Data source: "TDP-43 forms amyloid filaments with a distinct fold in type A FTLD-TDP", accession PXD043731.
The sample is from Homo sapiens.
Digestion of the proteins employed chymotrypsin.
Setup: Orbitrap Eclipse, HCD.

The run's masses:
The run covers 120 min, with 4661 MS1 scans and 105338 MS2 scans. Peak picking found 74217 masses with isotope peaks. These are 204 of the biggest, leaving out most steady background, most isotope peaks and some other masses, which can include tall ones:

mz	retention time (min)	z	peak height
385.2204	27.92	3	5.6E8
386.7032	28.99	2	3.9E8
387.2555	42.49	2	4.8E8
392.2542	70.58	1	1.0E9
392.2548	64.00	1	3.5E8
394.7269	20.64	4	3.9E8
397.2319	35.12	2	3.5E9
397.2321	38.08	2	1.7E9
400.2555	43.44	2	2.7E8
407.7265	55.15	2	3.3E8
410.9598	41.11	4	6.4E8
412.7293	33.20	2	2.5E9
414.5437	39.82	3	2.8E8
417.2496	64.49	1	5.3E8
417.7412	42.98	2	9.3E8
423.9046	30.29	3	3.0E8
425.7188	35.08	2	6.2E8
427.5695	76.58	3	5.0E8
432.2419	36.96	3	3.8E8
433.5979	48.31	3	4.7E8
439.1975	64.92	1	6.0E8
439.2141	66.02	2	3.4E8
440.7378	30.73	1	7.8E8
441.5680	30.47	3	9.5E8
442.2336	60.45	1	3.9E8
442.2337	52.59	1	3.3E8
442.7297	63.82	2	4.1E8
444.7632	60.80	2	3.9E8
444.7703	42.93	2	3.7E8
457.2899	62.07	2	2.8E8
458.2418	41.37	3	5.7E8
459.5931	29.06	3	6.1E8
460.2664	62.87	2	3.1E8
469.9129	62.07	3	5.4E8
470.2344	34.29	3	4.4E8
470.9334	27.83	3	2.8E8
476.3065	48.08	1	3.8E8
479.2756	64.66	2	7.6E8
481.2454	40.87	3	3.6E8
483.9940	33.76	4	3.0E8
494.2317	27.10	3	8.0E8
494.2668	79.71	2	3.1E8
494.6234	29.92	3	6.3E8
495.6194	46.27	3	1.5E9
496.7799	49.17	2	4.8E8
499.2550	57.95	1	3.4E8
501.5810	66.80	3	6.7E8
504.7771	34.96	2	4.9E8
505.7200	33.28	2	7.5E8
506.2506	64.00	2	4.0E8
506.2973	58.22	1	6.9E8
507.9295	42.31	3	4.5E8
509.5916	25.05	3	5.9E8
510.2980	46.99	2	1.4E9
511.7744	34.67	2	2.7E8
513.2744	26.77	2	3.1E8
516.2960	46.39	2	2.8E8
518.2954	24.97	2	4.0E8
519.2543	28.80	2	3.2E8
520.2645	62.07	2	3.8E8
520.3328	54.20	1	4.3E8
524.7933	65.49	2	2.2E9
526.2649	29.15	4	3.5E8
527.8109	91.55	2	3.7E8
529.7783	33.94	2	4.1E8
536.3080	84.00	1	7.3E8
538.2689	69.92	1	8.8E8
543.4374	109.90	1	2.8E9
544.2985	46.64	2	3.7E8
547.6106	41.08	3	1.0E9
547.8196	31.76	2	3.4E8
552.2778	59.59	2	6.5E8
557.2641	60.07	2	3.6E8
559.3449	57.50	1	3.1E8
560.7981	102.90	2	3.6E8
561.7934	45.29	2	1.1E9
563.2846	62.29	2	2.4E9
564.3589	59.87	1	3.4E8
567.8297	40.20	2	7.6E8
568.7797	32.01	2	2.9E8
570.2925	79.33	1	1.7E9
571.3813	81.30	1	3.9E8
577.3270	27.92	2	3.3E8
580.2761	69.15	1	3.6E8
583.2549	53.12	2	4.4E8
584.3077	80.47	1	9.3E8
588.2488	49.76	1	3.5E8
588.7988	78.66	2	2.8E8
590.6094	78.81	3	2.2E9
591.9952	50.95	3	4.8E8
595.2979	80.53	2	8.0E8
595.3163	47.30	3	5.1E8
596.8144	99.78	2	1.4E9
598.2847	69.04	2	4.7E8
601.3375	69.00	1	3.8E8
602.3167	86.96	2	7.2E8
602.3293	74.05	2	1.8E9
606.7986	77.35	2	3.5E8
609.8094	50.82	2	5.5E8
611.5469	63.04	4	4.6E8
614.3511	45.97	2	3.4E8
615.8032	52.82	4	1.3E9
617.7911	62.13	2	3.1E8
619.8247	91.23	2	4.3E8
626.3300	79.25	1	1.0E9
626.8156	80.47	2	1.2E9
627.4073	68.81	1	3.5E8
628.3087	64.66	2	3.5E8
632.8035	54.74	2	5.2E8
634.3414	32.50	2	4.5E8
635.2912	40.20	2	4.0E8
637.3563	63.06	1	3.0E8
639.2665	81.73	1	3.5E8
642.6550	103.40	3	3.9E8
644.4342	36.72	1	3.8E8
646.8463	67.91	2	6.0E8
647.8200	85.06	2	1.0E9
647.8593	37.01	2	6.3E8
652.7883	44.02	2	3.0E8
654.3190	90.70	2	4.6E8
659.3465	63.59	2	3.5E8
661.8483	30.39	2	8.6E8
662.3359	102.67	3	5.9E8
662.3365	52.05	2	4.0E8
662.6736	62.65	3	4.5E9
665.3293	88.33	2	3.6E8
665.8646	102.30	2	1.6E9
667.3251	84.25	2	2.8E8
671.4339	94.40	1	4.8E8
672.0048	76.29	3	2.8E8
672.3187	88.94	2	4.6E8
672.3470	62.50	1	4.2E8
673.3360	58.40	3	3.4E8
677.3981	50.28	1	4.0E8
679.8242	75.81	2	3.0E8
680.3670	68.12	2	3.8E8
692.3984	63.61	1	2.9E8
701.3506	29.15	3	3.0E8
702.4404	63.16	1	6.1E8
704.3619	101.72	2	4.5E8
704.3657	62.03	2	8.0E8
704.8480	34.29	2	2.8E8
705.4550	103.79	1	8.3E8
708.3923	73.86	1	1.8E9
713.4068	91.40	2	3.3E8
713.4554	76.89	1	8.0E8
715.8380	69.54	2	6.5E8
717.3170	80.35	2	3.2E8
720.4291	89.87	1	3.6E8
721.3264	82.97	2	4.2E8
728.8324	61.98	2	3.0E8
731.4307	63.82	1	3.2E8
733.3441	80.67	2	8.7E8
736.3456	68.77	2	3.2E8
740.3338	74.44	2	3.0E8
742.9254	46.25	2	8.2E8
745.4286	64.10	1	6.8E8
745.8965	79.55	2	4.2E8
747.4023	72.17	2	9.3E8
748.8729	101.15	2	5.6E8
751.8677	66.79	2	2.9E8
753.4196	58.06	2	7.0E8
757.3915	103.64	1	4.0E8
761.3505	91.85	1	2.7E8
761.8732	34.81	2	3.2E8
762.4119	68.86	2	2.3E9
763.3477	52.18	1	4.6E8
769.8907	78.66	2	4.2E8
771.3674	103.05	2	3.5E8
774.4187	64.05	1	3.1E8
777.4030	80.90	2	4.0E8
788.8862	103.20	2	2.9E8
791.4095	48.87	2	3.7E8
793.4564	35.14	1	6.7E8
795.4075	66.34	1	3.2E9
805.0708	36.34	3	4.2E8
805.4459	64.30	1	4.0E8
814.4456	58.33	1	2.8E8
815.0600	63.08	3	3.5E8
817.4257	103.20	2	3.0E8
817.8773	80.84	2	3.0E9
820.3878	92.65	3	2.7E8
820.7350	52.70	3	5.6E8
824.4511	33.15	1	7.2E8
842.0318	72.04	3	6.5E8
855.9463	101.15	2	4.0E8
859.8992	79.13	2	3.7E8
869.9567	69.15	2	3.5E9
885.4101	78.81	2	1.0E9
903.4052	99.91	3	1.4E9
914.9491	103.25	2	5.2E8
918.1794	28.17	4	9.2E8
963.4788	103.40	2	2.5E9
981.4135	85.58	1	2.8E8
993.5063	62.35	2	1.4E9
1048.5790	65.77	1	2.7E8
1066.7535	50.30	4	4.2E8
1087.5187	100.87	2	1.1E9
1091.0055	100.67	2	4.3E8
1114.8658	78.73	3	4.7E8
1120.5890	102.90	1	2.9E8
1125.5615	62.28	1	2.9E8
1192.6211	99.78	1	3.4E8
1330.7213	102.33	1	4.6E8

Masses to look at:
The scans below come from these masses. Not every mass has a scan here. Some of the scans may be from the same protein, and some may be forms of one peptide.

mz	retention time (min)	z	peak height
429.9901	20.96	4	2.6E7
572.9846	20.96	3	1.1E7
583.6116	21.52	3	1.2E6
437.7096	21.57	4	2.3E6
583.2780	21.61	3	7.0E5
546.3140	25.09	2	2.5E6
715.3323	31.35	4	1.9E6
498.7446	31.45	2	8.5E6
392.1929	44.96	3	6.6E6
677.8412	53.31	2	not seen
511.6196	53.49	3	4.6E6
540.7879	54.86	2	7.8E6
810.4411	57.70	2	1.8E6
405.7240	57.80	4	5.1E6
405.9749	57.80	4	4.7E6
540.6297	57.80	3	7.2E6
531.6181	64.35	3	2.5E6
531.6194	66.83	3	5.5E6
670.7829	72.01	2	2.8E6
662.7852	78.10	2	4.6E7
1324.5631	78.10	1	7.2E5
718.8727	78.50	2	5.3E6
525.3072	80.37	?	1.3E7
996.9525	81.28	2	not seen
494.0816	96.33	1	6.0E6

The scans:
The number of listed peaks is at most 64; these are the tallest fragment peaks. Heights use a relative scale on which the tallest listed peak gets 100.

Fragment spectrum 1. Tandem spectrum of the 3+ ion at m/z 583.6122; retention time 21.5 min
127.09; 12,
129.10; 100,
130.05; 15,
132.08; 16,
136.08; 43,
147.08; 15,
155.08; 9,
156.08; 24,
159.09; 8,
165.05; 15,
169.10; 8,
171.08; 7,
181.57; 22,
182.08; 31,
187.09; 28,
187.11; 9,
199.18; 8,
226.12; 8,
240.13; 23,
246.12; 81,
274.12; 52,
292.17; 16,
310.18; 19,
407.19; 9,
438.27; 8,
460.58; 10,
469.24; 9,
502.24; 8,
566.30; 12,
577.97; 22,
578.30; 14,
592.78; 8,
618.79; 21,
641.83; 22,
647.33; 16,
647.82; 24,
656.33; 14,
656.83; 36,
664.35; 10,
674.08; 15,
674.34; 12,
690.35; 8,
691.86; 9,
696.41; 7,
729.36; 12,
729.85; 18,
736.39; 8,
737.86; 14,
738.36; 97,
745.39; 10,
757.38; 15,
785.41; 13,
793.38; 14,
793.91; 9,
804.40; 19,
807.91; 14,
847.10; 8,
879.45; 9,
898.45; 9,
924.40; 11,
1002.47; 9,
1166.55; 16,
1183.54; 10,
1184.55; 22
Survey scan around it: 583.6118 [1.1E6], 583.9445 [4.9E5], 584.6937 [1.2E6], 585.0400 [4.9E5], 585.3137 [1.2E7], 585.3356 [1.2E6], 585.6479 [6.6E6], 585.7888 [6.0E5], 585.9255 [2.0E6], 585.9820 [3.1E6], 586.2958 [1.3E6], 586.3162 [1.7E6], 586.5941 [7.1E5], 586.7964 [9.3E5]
Assignments:
| m/z | ion |
|---|---|
| 182.08 | y1 +Y |
| 310.18 | y2 +K |
| 438.27 | y3 +K |
| 1183.54 | y9 |
| 656.33 | y10(2+) +K |
| 737.86 | y11(2+) +Y |
| 274.12 | b2 +SW |
| 292.17 | y2-H2O |
| 147.08 | y2-NH3(2+) |
| 647.33 | y10-H2O(2+) |
| 647.82 | y10-NH3(2+) |
| 246.12 | a2 |
| 407.19 | internal YKD |
| 136.08 | Y immonium |
| 159.09 | W immonium |
| 656.83 | y10(2+) M+1 |
| 738.36 | y11(2+) M+1 |
Best hit: SWYKDDEEKEKKY as its M+1 isotope - high, 99%
From: Dynamin-1 (DNM1, Q05193) (or a close relative)

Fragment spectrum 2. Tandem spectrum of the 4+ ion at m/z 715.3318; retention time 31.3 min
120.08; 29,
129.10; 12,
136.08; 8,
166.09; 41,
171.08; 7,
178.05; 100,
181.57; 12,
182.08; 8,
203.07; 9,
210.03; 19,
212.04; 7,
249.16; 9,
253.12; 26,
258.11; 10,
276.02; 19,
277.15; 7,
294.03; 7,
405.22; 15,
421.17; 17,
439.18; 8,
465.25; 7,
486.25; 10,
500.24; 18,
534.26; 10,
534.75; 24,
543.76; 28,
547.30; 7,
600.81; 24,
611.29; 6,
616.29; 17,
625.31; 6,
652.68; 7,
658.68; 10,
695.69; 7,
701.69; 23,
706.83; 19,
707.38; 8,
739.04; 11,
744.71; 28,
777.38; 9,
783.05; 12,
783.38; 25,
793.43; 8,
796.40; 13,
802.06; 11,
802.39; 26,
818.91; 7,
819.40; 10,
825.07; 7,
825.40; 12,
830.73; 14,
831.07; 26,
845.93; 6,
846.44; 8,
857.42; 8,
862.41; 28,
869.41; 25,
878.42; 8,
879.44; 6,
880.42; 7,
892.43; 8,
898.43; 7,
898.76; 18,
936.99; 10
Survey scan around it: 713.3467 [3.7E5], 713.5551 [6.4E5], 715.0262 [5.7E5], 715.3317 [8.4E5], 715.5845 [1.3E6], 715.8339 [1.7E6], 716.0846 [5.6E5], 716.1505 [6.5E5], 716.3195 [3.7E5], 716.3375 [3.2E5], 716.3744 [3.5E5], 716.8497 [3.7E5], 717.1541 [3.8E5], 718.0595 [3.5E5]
Assignments:
| m/z | ion |
|---|---|
| 166.09 | y1 +F |
| 253.12 | y2 +S |
| 547.30 | b5 |
| 465.25 | b8(2+) +PER |
| 600.81 | b11(2+) +VGD |
| 793.43 | b14(2+) +KEK |
| 936.99 | b17(2+) +ASE |
| 658.68 | b18(3+) +T |
| 701.69 | b19(3+) +E |
| 744.71 | b20(3+) +E |
| 783.05 | b21(3+) +N[+0.9840] |
| 802.06 | b22(3+) +G |
| 831.07 | b23(3+) +S |
| 869.41 | b24(3+) +D |
| 898.43 | b25(3+) +S |
| 120.08 | F immonium |
| 136.08 | Y immonium |
| 783.38 | b21(3+) M+1 |
| 802.39 | b22(3+) M+1 |
| 898.76 | b25(3+) M+1 |
Best hit: RAGVYPERVGDKEKASETEEN[+0.9840]GSDSF - fairly high, 85%; alternatively something else - very low, 15%
From: Dynamin-1 (DNM1, Q05193)

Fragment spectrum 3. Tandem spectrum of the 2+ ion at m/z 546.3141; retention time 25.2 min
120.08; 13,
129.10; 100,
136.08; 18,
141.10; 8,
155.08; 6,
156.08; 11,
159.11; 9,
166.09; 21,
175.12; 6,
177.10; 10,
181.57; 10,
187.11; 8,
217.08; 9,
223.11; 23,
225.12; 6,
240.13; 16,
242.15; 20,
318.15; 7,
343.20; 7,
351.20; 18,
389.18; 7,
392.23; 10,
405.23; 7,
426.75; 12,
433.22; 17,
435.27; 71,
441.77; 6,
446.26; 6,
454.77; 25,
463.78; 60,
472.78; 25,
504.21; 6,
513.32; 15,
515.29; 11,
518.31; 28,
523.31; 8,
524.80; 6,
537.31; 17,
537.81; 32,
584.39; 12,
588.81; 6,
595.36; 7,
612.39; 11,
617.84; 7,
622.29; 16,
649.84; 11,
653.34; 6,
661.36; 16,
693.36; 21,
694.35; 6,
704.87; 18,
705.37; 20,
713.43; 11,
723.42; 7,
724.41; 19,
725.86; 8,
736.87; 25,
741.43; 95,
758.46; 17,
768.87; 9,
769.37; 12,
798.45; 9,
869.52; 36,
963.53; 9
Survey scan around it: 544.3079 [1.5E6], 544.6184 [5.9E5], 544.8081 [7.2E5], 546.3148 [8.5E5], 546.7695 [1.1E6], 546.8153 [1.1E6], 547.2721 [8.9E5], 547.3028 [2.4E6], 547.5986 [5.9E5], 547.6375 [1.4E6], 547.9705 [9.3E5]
Assignments:
| m/z | ion |
|---|---|
| 166.09 | y1 +F |
| 223.11 | y2 +G |
| 351.20 | y3 +K |
| 694.35 | y6 +DVE |
| 963.53 | y8 +LR |
| 513.32 | b4 |
| 612.39 | b5 +V |
| 741.43 | b6 +E |
| 869.52 | b7 +K |
| 435.27 | b7(2+) |
| 463.78 | b8(2+) +G |
| 595.36 | b5-NH3 |
| 723.42 | b6-H2O |
| 724.41 | b6-NH3 |
| 426.75 | b7-NH3(2+) |
| 454.77 | b8-H2O(2+) |
| 584.39 | a5 |
| 713.43 | a6 |
| 537.31 | prec-H2O(2+) |
| 537.81 | prec-NH3(2+) |
| 120.08 | F immonium |
Best hit: KLRDVEKGF - medium, 80%; alternatively KIRDVEKGF - very low, 15%
From: Dynamin-1 (DNM1, Q05193) (or a close relative)

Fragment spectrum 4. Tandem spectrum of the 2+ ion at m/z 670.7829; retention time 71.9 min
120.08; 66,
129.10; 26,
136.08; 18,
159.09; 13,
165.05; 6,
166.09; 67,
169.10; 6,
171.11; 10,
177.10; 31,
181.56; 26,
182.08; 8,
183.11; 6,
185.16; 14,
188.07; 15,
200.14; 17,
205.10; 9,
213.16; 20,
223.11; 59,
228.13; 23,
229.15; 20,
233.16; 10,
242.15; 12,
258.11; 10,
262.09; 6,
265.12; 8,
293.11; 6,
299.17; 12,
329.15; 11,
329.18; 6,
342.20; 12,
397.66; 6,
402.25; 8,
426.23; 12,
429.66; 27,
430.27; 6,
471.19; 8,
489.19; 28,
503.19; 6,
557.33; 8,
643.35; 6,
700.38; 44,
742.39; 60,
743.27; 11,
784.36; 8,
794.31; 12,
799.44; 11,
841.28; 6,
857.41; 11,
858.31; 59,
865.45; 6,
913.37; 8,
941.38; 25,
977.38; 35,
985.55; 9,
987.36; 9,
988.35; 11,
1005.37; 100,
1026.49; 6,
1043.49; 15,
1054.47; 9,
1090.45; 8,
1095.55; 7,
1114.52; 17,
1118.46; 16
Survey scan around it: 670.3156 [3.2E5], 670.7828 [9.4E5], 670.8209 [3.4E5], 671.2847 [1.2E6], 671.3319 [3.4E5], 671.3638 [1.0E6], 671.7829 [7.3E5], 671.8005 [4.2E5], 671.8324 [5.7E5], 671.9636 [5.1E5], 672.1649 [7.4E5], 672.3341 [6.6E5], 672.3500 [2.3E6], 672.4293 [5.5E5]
Assignments:
| m/z | ion |
|---|---|
| 166.09 | y1 +F |
| 223.11 | y2 +G |
| 262.09 | b2 +M[+15.9949]N |
| 743.27 | b6 |
| 858.31 | b7 +D |
| 429.66 | b7(2+) |
| 1005.37 | b8 +F |
| 503.19 | b8(2+) |
| 1118.46 | b9 +I |
| 205.10 | y2-H2O |
| 841.28 | b7-NH3 |
| 941.38 | b8-CH4SO |
| 987.36 | b8-H2O |
| 988.35 | b8-NH3 |
| 977.38 | a8 |
| 120.08 | F immonium |
Best hit: M[+15.9949]NTNHEDFIGF - high, 99%
From: Dynamin-1 (DNM1, Q05193)

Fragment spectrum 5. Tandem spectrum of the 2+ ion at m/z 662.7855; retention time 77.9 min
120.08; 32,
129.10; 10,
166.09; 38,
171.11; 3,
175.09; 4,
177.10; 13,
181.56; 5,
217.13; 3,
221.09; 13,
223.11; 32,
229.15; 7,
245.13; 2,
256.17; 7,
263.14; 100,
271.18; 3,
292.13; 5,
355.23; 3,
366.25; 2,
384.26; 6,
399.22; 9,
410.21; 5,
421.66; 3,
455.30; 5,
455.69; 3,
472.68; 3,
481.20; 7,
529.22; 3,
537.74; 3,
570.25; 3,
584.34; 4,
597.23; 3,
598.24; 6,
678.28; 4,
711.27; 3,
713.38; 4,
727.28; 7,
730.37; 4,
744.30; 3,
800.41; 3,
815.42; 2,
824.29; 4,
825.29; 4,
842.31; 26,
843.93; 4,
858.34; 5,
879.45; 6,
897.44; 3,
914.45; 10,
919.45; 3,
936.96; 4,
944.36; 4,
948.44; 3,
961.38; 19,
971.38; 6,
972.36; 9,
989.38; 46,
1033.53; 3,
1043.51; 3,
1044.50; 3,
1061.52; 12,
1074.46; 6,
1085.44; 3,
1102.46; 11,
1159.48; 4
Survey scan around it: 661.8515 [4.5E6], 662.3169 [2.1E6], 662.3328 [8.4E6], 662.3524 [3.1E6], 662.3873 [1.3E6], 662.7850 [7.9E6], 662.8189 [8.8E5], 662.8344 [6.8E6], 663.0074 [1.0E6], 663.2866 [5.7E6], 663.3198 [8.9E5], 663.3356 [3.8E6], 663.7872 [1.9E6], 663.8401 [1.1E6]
Against scan 4, the neutral mass is about 15.99 Da lighter. Shared peaks include scan 4's y1 and y2. Shifted by that mass, divided by the ion's charge: that scan's b6 to 727.28, b7 to 842.31, b7(2+) to 421.66, b8 to 989.38, b9 to 1102.46.
Assignments:
| m/z | ion |
|---|---|
| 166.09 | y1 +F |
| 223.11 | y2 +G |
| 598.24 | b5 |
| 727.28 | b6 +E |
| 842.31 | b7 +D |
| 421.66 | b7(2+) |
| 989.38 | b8 +F |
| 1102.46 | b9 +I |
| 1159.48 | b10 +G |
| 824.29 | b7-H2O |
| 825.29 | b7-NH3 |
| 972.36 | b8-NH3 |
| 1085.44 | b9-NH3 |
| 570.25 | a5 |
| 961.38 | a8 |
| 1074.46 | a9 |
| 171.11 | internal IG |
| 120.08 | F immonium |
Best hit: MNTNHEDFIGF - high, 98%
From: Dynamin-1 (DNM1, Q05193)

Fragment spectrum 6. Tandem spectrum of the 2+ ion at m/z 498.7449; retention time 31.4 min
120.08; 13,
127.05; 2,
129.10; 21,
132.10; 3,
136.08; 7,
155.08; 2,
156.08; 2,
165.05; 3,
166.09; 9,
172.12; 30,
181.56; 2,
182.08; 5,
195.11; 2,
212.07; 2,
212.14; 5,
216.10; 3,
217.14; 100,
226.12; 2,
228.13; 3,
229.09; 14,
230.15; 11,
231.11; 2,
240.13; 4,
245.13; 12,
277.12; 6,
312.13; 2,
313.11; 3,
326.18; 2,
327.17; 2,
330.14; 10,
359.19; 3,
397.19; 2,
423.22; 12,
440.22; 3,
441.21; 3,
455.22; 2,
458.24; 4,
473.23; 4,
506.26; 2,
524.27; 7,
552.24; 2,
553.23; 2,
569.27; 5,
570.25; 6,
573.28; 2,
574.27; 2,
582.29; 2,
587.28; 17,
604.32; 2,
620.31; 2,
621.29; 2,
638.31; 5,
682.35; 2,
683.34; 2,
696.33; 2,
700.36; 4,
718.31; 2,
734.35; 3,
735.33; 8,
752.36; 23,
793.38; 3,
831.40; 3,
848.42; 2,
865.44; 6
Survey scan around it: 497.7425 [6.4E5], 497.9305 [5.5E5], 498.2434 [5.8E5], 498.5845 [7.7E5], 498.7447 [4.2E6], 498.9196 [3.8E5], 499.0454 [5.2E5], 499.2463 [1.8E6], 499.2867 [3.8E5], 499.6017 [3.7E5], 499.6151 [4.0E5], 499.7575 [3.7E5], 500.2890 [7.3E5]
Assignments:
| m/z | ion |
|---|---|
| 166.09 | y1 +F |
| 423.22 | y3 +KE |
| 524.27 | y4 +T |
| 638.31 | y5 +N |
| 752.36 | y6 +N |
| 865.44 | y7 +I |
| 245.13 | b2 +MI |
| 574.27 | b5 +NNT |
| 831.40 | b7 +KE |
| 277.12 | y2-H2O |
| 506.26 | y4-H2O |
| 621.29 | y5-NH3 |
| 734.35 | y6-H2O |
| 735.33 | y6-NH3 |
| 848.42 | y7-NH3 |
| 217.14 | a2 |
| 212.14 | internal TK-H2O |
| 216.10 | internal NT |
| 228.13 | internal IN |
| 229.09 | internal NN |
| 230.15 | internal TK |
| 312.13 | internal NNT-H2O |
| 330.14 | internal NNT |
| 458.24 | internal NNTK |
| 473.23 | internal NTKE |
| 120.08 | F immonium |
Best hit: MINNTKEF - high, 99%
From: Dynamin-1 (DNM1, Q05193)

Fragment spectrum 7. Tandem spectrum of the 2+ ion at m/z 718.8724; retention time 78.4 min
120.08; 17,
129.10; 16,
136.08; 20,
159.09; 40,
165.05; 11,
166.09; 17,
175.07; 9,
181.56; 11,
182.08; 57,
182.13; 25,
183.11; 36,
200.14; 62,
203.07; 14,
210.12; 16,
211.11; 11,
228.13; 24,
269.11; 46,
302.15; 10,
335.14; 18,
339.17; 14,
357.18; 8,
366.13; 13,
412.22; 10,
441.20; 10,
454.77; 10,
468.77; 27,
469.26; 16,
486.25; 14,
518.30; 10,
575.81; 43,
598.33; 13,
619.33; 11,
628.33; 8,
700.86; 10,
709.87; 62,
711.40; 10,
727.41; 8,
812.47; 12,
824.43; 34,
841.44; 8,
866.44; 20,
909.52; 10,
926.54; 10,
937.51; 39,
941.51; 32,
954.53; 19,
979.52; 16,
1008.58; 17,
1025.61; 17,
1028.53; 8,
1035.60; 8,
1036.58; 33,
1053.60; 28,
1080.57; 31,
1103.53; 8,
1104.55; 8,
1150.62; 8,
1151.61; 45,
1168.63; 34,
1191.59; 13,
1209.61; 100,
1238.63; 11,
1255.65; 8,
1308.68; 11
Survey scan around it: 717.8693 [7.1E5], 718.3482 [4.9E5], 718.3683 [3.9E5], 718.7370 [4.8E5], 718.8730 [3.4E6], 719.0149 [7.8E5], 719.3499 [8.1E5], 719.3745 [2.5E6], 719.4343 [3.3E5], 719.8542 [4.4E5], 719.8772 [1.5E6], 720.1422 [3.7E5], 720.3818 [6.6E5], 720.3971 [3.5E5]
Assignments:
| m/z | ion |
|---|---|
| 182.08 | y1 +Y |
| 269.11 | y2 +S |
| 866.44 | y7 |
| 979.52 | y8 +I |
| 1080.57 | y9 +T |
| 1209.61 | y10 +E |
| 1308.68 | y11 +V |
| 228.13 | b2 +QV |
| 357.18 | b3 +E |
| 727.41 | b6 +TIR |
| 841.44 | b7 +N |
| 954.53 | b8 +L |
| 1053.60 | b9 +V |
| 1168.63 | b10 +D |
| 1255.65 | b11 +S |
| 628.33 | b11(2+) |
| 366.13 | y3-H2O |
| 1191.59 | y10-H2O |
| 210.12 | b2-H2O |
| 211.11 | b2-NH3 |
| 339.17 | b3-H2O |
| 441.20 | b4-NH3 |
| 824.43 | b7-NH3 |
| 412.22 | b7-H2O(2+) |
| 937.51 | b8-NH3 |
| 468.77 | b8-H2O(2+) |
| 469.26 | b8-NH3(2+) |
| 1035.60 | b9-H2O |
| 1036.58 | b9-NH3 |
| 518.30 | b9-H2O(2+) |
| 1150.62 | b10-H2O |
| 1151.61 | b10-NH3 |
| 575.81 | b10-H2O(2+) |
| 1238.63 | b11-NH3 |
| 619.33 | b11-H2O(2+) |
| 200.14 | a2 |
| 926.54 | a8 |
| 1025.61 | a9 |
| 709.87 | prec-H2O(2+) |
| 175.07 | internal DS-CO |
| 203.07 | internal DS |
| 136.08 | Y immonium |
Best hit: QVETIRNLVDSY - high, 99%
From: Dynamin-1 (DNM1, Q05193) (or a close relative)

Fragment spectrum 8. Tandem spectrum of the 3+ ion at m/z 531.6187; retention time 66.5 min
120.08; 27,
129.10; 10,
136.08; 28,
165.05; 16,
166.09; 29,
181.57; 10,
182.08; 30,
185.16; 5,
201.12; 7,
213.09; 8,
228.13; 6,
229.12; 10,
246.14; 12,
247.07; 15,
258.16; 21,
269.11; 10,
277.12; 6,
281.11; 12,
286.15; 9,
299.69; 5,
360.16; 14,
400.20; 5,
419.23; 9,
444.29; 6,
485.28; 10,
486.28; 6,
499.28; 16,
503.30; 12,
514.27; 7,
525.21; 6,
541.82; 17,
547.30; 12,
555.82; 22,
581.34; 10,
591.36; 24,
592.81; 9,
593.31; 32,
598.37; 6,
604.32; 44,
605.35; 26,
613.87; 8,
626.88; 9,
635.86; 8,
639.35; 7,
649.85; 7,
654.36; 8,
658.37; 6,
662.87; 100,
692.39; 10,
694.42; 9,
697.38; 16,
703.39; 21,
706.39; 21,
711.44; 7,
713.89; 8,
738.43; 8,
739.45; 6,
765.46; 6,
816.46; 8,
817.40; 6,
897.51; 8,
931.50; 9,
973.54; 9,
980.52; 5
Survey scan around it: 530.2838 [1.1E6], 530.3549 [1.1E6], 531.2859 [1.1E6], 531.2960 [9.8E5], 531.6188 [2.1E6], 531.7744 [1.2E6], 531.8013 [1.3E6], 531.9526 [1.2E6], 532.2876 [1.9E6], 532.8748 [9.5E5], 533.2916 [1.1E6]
Against scan 7, this peptide measures about 156.10 Da heavier. Recurring here: that scan's y1 and y2. Moved by the same mass, divided by the ion's charge: that scan's b11(2+) to 706.39 (b12(2+) here).
Assignments:
| m/z | ion |
|---|---|
| 182.08 | y1 +Y |
| 269.11 | y2 +S |
| 499.28 | b8(2+) |
| 555.82 | b9(2+) +L |
| 605.35 | b10(2+) +V |
| 662.87 | b11(2+) +D |
| 706.39 | b12(2+) +S |
| 980.52 | b8-NH3 |
| 654.36 | b11-NH3(2+) |
| 697.38 | b12-H2O(2+) |
| 485.28 | internal TIRN |
| 136.08 | Y immonium |
Best hit: RQVETIRNLVDSY - fairly high, 90%
From: Dynamin-1 (DNM1, Q05193) (or a close relative)

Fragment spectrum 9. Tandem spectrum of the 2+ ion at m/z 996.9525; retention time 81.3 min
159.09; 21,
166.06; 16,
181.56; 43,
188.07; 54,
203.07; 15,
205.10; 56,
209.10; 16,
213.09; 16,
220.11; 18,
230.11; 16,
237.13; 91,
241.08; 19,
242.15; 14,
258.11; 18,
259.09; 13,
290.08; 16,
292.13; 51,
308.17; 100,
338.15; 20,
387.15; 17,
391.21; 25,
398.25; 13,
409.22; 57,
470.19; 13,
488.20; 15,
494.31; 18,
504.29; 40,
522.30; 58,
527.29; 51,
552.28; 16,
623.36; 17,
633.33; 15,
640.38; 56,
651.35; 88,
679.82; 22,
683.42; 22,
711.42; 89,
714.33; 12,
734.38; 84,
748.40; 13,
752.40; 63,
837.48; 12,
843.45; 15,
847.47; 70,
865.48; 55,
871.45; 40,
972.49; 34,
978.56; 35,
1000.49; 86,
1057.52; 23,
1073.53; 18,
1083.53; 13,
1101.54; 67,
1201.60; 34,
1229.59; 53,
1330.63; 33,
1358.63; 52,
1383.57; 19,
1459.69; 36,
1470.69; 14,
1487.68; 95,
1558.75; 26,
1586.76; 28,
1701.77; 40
Assignments:
| m/z | ion |
|---|---|
| 205.10 | y1 +W |
| 292.13 | y2 +S |
| 398.25 | b3 +RQL |
| 527.29 | b4 +E |
| 640.38 | b5 +L |
| 711.42 | b6 +A |
| 871.45 | b7 +C[+57.0215] |
| 1000.49 | b8 +E |
| 1101.54 | b9 +T |
| 1229.59 | b10 +Q |
| 1358.63 | b11 +E |
| 679.82 | b11(2+) |
| 1487.68 | b12 +E |
| 1586.76 | b13 +V |
| 1701.77 | b14 +D |
| 623.36 | b5-NH3 |
| 1083.53 | b9-H2O |
| 683.42 | a6 |
| 843.45 | a7 |
| 972.49 | a8 |
| 1201.60 | a10 |
| 1459.69 | a12 |
| 1558.75 | a13 |
| 387.15 | internal QEE |
| 159.09 | W immonium |
Best hit: RQLELAC[+57.0215]ETQEEVDSW - high, 99%
From: Dynamin-1 (DNM1, Q05193)

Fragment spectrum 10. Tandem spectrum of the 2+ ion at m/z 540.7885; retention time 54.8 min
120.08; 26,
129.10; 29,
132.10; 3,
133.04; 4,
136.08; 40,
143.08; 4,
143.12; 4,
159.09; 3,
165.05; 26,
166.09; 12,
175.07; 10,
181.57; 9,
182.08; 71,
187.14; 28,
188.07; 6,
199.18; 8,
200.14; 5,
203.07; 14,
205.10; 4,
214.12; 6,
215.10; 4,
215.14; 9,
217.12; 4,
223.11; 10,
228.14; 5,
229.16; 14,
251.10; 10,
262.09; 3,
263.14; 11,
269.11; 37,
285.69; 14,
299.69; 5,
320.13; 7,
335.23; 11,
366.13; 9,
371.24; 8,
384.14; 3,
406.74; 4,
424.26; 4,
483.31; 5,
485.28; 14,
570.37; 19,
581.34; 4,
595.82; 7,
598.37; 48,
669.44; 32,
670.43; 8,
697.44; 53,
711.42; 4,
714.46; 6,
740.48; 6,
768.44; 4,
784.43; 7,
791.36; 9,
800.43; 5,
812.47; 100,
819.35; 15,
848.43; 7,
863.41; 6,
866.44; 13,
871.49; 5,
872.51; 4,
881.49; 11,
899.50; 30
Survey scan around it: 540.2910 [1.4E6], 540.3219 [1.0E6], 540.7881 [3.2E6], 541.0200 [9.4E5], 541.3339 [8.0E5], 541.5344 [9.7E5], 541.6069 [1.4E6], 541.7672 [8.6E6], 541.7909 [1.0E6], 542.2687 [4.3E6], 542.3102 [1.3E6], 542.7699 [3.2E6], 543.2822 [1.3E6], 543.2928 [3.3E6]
Compared with scan 7, this peptide measures about 356.17 Da lighter. The peaks in common include scan 7's y1, y2 and y7. Moved by the same mass: scan 7's b6 to 371.24 (b3 here), b7 to 485.28 (b4 here), b8 to 598.37 (b5 here), b9 to 697.44 (b6 here), b10 to 812.47 (b7 here).
Assignments:
| m/z | ion |
|---|---|
| 182.08 | y1 +Y |
| 269.11 | y2 +S |
| 384.14 | y3 +D |
| 866.44 | y7 |
| 215.14 | b2 +TI |
| 371.24 | b3 +R |
| 485.28 | b4 +N |
| 598.37 | b5 +L |
| 299.69 | b5(2+) |
| 697.44 | b6 +V |
| 812.47 | b7 +D |
| 406.74 | b7(2+) |
| 899.50 | b8 +S |
| 251.10 | y2-H2O |
| 366.13 | y3-H2O |
| 848.43 | y7-H2O |
| 581.34 | b5-NH3 |
| 881.49 | b8-H2O |
| 187.14 | a2 |
| 570.37 | a5 |
| 669.44 | a6 |
| 175.07 | internal DS-CO |
| 200.14 | internal NL-CO |
| 203.07 | internal DS |
| 215.10 | internal VD |
| 228.14 | internal NL |
| 483.31 | internal RNLV |
| 136.08 | Y immonium |
Best hit: TIRNLVDSY - high, 99%
From: Dynamin-1 (DNM1, Q05193) (or a close relative)

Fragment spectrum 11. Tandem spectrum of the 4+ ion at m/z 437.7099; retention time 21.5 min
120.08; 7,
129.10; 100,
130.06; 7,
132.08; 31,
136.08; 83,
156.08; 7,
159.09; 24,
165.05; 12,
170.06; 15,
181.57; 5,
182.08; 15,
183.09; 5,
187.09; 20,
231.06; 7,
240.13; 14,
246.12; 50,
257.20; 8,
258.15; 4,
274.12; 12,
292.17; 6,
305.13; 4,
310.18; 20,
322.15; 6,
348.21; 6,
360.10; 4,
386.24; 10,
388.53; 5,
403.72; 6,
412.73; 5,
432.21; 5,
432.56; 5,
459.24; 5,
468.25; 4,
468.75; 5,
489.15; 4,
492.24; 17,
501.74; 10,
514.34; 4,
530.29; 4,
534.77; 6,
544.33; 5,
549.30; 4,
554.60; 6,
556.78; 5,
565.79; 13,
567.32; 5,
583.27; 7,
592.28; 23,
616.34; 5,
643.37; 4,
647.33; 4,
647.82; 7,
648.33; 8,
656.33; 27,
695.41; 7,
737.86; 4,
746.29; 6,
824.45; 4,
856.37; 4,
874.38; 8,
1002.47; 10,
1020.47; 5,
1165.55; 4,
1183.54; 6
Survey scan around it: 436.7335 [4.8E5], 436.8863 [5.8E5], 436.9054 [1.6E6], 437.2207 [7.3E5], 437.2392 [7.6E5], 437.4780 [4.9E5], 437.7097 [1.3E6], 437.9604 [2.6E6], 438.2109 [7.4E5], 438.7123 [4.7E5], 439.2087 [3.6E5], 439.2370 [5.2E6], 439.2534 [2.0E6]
Assignments:
| m/z | ion |
|---|---|
| 182.08 | y1 +Y |
| 310.18 | y2 +K |
| 567.32 | y4 +EK |
| 695.41 | y5 +K |
| 348.21 | y5(2+) |
| 824.45 | y6 +E |
| 412.73 | y6(2+) |
| 534.77 | y8(2+) +DE |
| 1183.54 | y9 +D |
| 592.28 | y9(2+) |
| 656.33 | y10(2+) +K |
| 737.86 | y11(2+) +Y |
| 492.24 | y11(3+) |
| 274.12 | b2 +SW |
| 292.17 | y2-H2O |
| 549.30 | y4-H2O |
| 403.72 | y6-H2O(2+) |
| 468.25 | y7-H2O(2+) |
| 1165.55 | y9-H2O |
| 583.27 | y9-H2O(2+) |
| 647.33 | y10-H2O(2+) |
| 647.82 | y10-NH3(2+) |
| 246.12 | a2 |
| 231.06 | internal DD |
| 240.13 | internal EK-H2O |
| 257.20 | internal KK |
| 258.15 | internal EK |
| 360.10 | internal DDE |
| 386.24 | internal KEK |
| 489.15 | internal DDEE |
| 514.34 | internal KEKK |
| 136.08 | Y immonium |
| 159.09 | W immonium |
| 468.75 | y7-H2O(2+) M+1 |
| 648.33 | y10-NH3(2+) M+1 |
Best hit: SWYKDDEEKEKKY - high, 99%
From: Dynamin-1 (DNM1, Q05193) (or a close relative)

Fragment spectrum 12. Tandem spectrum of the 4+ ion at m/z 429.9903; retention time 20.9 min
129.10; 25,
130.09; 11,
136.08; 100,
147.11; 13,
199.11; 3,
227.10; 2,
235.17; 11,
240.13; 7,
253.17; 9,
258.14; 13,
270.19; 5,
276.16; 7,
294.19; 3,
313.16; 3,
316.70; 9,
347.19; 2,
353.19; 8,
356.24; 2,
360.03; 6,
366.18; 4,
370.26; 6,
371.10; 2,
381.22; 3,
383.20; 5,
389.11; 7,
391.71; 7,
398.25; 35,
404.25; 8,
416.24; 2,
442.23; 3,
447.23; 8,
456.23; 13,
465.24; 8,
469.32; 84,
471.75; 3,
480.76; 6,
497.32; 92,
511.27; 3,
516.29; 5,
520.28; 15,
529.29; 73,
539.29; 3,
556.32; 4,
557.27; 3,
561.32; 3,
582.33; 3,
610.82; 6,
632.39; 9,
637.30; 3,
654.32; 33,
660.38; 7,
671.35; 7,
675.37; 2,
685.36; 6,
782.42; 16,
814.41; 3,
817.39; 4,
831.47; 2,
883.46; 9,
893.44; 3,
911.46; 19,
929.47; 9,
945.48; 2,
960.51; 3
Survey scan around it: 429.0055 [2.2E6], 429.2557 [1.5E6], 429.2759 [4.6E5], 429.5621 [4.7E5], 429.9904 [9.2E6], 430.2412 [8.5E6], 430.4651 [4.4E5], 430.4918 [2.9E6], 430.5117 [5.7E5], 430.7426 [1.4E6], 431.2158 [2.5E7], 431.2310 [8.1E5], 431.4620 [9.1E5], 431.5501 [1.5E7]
Assignments:
| m/z | ion |
|---|---|
| 147.11 | y1 +K |
| 276.16 | y2 +E |
| 404.25 | y3 +K |
| 675.37 | y6 +VGD |
| 831.47 | y7 +R |
| 416.24 | y7(2+) |
| 960.51 | y8 +E |
| 480.76 | y8(2+) |
| 529.29 | y9(2+) +P |
| 353.19 | y9(3+) |
| 610.82 | y10(2+) +Y |
| 270.19 | b2 +LR |
| 398.25 | b4 +AG |
| 497.32 | b5 +V |
| 660.38 | b6 +Y |
| 381.22 | b10(3+) |
| 129.10 | y1-H2O |
| 130.09 | y1-NH3 |
| 258.14 | y2-H2O |
| 471.75 | y8-H2O(2+) |
| 520.28 | y9-H2O(2+) |
| 253.17 | b2-NH3 |
| 370.26 | a4 |
| 469.32 | a5 |
| 632.39 | a6 |
| 199.11 | internal PE-CO |
| 227.10 | internal PE |
| 383.20 | internal PER |
| 539.29 | internal PERVG |
| 654.32 | internal PERVGD |
| 136.08 | Y immonium |
Best hit: LRAGVYPERVGDKEK - high, 99%
From: Dynamin-1 (DNM1, Q05193)

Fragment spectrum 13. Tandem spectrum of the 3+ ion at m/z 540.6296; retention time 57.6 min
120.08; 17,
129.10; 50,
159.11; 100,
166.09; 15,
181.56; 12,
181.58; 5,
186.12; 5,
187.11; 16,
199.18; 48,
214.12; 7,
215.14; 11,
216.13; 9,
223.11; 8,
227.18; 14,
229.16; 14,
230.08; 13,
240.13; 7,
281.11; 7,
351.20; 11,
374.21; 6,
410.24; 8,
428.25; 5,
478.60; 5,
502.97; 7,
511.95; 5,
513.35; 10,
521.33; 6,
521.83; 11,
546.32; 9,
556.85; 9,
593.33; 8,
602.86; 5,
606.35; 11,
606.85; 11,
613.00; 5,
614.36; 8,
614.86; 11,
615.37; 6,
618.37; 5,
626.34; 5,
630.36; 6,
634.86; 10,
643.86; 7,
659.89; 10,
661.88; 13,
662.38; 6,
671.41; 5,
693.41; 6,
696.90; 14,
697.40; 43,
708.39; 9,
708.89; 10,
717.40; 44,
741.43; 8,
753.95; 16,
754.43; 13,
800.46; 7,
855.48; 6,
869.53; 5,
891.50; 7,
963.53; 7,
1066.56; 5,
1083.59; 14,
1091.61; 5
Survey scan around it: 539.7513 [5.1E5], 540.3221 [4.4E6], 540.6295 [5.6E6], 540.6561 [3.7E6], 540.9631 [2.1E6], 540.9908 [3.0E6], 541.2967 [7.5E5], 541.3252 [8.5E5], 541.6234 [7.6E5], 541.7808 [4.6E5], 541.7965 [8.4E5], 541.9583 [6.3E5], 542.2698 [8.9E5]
Assignments:
| m/z | ion |
|---|---|
| 166.09 | y1 +F |
| 223.11 | y2 +G |
| 351.20 | y3 +K |
| 963.53 | y8 |
| 1091.61 | y9 +K |
| 546.32 | y9(2+) |
| 602.86 | y10(2+) +L |
| 659.89 | y11(2+) +N |
| 717.40 | y12(2+) +D |
| 478.60 | y12(3+) |
| 187.11 | b2 +SV |
| 708.39 | y12-H2O(2+) |
| 708.89 | y12-NH3(2+) |
| 626.34 | b11-H2O(2+) |
| 159.11 | a2 |
| 120.08 | F immonium |
Best hit: SVDNLKLRDVEKGF - high, 99%
From: Dynamin-1 (DNM1, Q05193)

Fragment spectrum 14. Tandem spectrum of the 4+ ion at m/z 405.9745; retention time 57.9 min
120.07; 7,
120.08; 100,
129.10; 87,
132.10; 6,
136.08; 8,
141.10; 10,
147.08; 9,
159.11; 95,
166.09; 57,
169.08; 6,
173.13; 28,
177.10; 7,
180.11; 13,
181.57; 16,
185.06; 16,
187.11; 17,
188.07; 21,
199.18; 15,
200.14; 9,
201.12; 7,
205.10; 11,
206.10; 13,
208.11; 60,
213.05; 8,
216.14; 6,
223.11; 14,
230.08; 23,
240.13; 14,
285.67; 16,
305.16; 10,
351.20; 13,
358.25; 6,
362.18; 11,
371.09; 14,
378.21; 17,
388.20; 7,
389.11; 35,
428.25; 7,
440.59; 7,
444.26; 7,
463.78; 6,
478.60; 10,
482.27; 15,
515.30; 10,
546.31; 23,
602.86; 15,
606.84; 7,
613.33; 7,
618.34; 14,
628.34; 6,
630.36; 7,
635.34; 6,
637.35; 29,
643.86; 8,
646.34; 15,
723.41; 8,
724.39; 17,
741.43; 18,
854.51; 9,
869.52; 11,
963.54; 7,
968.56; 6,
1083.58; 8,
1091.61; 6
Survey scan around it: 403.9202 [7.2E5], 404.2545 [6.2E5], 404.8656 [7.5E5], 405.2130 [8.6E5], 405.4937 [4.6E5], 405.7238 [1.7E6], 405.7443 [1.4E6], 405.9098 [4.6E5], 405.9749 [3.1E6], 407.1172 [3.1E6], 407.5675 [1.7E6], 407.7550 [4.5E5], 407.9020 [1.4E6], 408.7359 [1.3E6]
Assignments:
| m/z | ion |
|---|---|
| 166.09 | y1 +F |
| 223.11 | y2 +G |
| 351.20 | y3 +K |
| 963.54 | y8 |
| 482.27 | y8(2+) |
| 1091.61 | y9 +K |
| 546.31 | y9(2+) |
| 602.86 | y10(2+) +L |
| 478.60 | y12(3+) +DN |
| 187.11 | b2 +SV |
| 463.78 | b8(2+) |
| 635.34 | b11(2+) +DVE |
| 205.10 | y2-H2O |
| 159.11 | a2 |
| 120.08 | F immonium |
Best hit: SVDNLKLRDVEKGF as its M+1 isotope - high, 99%
From: Dynamin-1 (DNM1, Q05193)

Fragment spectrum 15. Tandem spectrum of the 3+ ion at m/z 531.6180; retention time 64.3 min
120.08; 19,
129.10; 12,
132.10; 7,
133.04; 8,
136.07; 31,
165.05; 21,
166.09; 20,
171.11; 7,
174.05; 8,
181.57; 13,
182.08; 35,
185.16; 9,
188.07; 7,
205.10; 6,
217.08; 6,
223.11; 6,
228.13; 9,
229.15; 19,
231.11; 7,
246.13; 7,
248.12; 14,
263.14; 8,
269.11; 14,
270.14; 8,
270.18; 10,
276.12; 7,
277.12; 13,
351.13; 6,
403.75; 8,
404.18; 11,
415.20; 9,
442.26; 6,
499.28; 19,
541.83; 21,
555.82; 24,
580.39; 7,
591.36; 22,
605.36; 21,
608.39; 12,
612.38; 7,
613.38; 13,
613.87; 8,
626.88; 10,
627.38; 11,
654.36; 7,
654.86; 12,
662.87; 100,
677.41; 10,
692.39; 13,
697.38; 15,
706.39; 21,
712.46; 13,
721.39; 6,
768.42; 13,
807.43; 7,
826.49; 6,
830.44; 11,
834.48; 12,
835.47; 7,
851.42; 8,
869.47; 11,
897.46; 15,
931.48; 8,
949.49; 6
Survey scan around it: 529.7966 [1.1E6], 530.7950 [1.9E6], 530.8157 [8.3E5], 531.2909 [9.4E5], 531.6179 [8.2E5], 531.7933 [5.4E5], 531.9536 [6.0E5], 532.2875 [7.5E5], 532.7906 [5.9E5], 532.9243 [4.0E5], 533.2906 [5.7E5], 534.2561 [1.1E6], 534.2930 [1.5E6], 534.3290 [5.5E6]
The same precursor as scan 8, but 2 min earlier. Recurring here: scan 8's b8(2+), b9(2+), b10(2+), b11(2+), b12(2+), y1 and y2.
Assignments:
| m/z | ion |
|---|---|
| 182.08 | y1 +Y |
| 269.11 | y2 +S |
| 442.26 | b7(2+) |
| 499.28 | b8(2+) +N |
| 555.82 | b9(2+) +L |
| 605.36 | b10(2+) +V |
| 662.87 | b11(2+) +D |
| 706.39 | b12(2+) +S |
| 654.36 | b11-NH3(2+) |
| 697.38 | b12-H2O(2+) |
| 136.07 | Y immonium |
Best hit: RQVETIRNLVDSY - high, 99%
From: Dynamin-1 (DNM1, Q05193) (or a close relative)

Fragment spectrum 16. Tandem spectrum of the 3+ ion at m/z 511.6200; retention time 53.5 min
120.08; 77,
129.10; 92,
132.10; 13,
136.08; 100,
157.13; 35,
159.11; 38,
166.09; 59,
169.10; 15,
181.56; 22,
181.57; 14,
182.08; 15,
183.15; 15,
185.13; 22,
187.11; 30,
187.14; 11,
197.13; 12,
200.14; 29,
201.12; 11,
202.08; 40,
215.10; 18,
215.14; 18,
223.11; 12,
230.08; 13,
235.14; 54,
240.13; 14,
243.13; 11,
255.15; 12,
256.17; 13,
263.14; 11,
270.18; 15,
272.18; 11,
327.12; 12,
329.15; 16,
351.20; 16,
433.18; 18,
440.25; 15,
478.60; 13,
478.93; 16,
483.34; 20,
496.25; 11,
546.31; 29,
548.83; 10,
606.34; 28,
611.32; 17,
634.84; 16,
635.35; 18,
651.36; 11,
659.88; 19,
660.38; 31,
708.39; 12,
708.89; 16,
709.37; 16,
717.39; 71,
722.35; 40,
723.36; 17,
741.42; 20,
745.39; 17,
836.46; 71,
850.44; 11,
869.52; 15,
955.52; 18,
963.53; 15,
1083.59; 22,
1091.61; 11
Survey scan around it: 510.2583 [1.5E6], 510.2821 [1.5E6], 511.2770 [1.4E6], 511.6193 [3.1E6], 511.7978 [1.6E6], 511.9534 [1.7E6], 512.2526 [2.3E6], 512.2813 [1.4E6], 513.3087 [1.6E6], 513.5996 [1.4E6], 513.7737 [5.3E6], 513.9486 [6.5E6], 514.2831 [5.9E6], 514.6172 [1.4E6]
Against scan 13, this peptide measures about 87.03 Da lighter. The peaks in common include that scan's y2, y3, y8, y9, y9(2+), y11(2+), y12(2+) and y12(3+).
Assignments:
| m/z | ion |
|---|---|
| 166.09 | y1 +F |
| 223.11 | y2 +G |
| 351.20 | y3 +K |
| 850.44 | y7 |
| 963.53 | y8 +L |
| 1091.61 | y9 +K |
| 546.31 | y9(2+) |
| 659.88 | y11(2+) +NL |
| 440.25 | y11(3+) |
| 717.39 | y12(2+) +D |
| 478.60 | y12(3+) |
| 215.10 | b2 +VD |
| 329.15 | b3 +N |
| 651.36 | y11-NH3(2+) |
| 708.39 | y12-H2O(2+) |
| 187.11 | a2 |
| 120.08 | F immonium |
| 478.93 | y12(3+) M+1 |
| 708.89 | y12-H2O(2+) M+1 |
Best hit: VDNLKLRDVEKGF - high, 99%
From: Dynamin-1 (DNM1, Q05193)

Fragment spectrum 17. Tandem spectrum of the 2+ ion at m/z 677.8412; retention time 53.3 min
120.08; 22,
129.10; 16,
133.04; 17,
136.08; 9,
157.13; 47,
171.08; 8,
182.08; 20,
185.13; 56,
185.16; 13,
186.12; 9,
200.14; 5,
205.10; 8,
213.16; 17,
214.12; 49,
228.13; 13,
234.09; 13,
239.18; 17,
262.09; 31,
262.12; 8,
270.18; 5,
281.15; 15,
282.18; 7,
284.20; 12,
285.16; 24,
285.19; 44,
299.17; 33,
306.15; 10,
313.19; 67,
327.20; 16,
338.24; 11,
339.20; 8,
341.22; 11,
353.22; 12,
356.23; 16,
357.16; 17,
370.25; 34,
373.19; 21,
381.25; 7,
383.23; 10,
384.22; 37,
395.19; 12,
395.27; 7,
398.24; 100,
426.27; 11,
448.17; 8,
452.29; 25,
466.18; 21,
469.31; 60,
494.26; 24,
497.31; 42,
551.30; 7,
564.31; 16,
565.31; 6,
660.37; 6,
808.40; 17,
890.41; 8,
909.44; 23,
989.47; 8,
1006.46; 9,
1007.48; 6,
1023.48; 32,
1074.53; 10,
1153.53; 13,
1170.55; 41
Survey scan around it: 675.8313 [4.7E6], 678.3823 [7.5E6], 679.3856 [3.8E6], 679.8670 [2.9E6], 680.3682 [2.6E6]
Assignments:
| m/z | ion |
|---|---|
| 182.08 | y1 +Y |
| 281.15 | y2 +V |
| 395.19 | y3 +N |
| 551.30 | y4 +R |
| 808.40 | y6 +EQ |
| 909.44 | y7 +T |
| 1023.48 | y8 +N |
| 1170.55 | y9 +F |
| 185.13 | b2 +AL |
| 1074.53 | b9 |
| 1006.46 | y8-NH3 |
| 1153.53 | y9-NH3 |
| 157.13 | a2 |
| 120.08 | F immonium |
| 136.08 | Y immonium |
Best hit: ALFNTEQRNVY - medium, 80%; alternatively AIFNTEQRNVY - very low, 15%
From: Dynamin-1 (DNM1, Q05193) (or a close relative)

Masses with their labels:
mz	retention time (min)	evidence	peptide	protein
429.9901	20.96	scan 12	LRAGVYPERVGDKEK	DNM1
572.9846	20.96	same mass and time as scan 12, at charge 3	LRAGVYPERVGDKEK	DNM1
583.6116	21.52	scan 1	SWYKDDEEKEKKY as its M+1 isotope	DNM1 (or a close relative)
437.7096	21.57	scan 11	SWYKDDEEKEKKY	DNM1 (or a close relative)
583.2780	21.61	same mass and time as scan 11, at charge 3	SWYKDDEEKEKKY	DNM1 (or a close relative)
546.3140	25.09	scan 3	KLRDVEKGF (I or L uncertain)	DNM1 (or a close relative)
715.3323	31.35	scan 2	RAGVYPERVGDKEKASETEEN[+0.9840]GSDSF	DNM1
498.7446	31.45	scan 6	MINNTKEF	DNM1
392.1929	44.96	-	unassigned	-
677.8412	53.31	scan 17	ALFNTEQRNVY (I or L uncertain)	DNM1 (or a close relative)
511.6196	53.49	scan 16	VDNLKLRDVEKGF	DNM1
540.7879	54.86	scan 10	TIRNLVDSY	DNM1 (or a close relative)
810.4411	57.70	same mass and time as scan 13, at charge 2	SVDNLKLRDVEKGF	DNM1
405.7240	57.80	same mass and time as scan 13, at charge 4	SVDNLKLRDVEKGF	DNM1
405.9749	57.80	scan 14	SVDNLKLRDVEKGF as its M+1 isotope	DNM1
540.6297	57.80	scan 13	SVDNLKLRDVEKGF	DNM1
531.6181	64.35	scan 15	RQVETIRNLVDSY	DNM1 (or a close relative)
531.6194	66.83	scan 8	RQVETIRNLVDSY	DNM1 (or a close relative)
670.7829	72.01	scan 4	M[+15.9949]NTNHEDFIGF	DNM1
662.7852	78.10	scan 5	MNTNHEDFIGF	DNM1
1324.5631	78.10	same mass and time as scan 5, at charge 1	MNTNHEDFIGF	DNM1
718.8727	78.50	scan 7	QVETIRNLVDSY	DNM1 (or a close relative)
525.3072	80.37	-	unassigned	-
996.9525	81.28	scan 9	RQLELAC[+57.0215]ETQEEVDSW	DNM1
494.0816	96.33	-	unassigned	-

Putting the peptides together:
- Scans 1, 2, 3, 4, 5, 6, 7, 8, 9, 10, 11, 12, 13, 14, 15, 16 and 17: 13 peptides of Dynamin-1 (DNM1, Q05193). These scans cover residues 486-496, 551-563, 566-579, 587-597, 601-616, 621-647, 657-669 and 689-696 of its 864 residues. 6 of the peptides could also come from a close relative.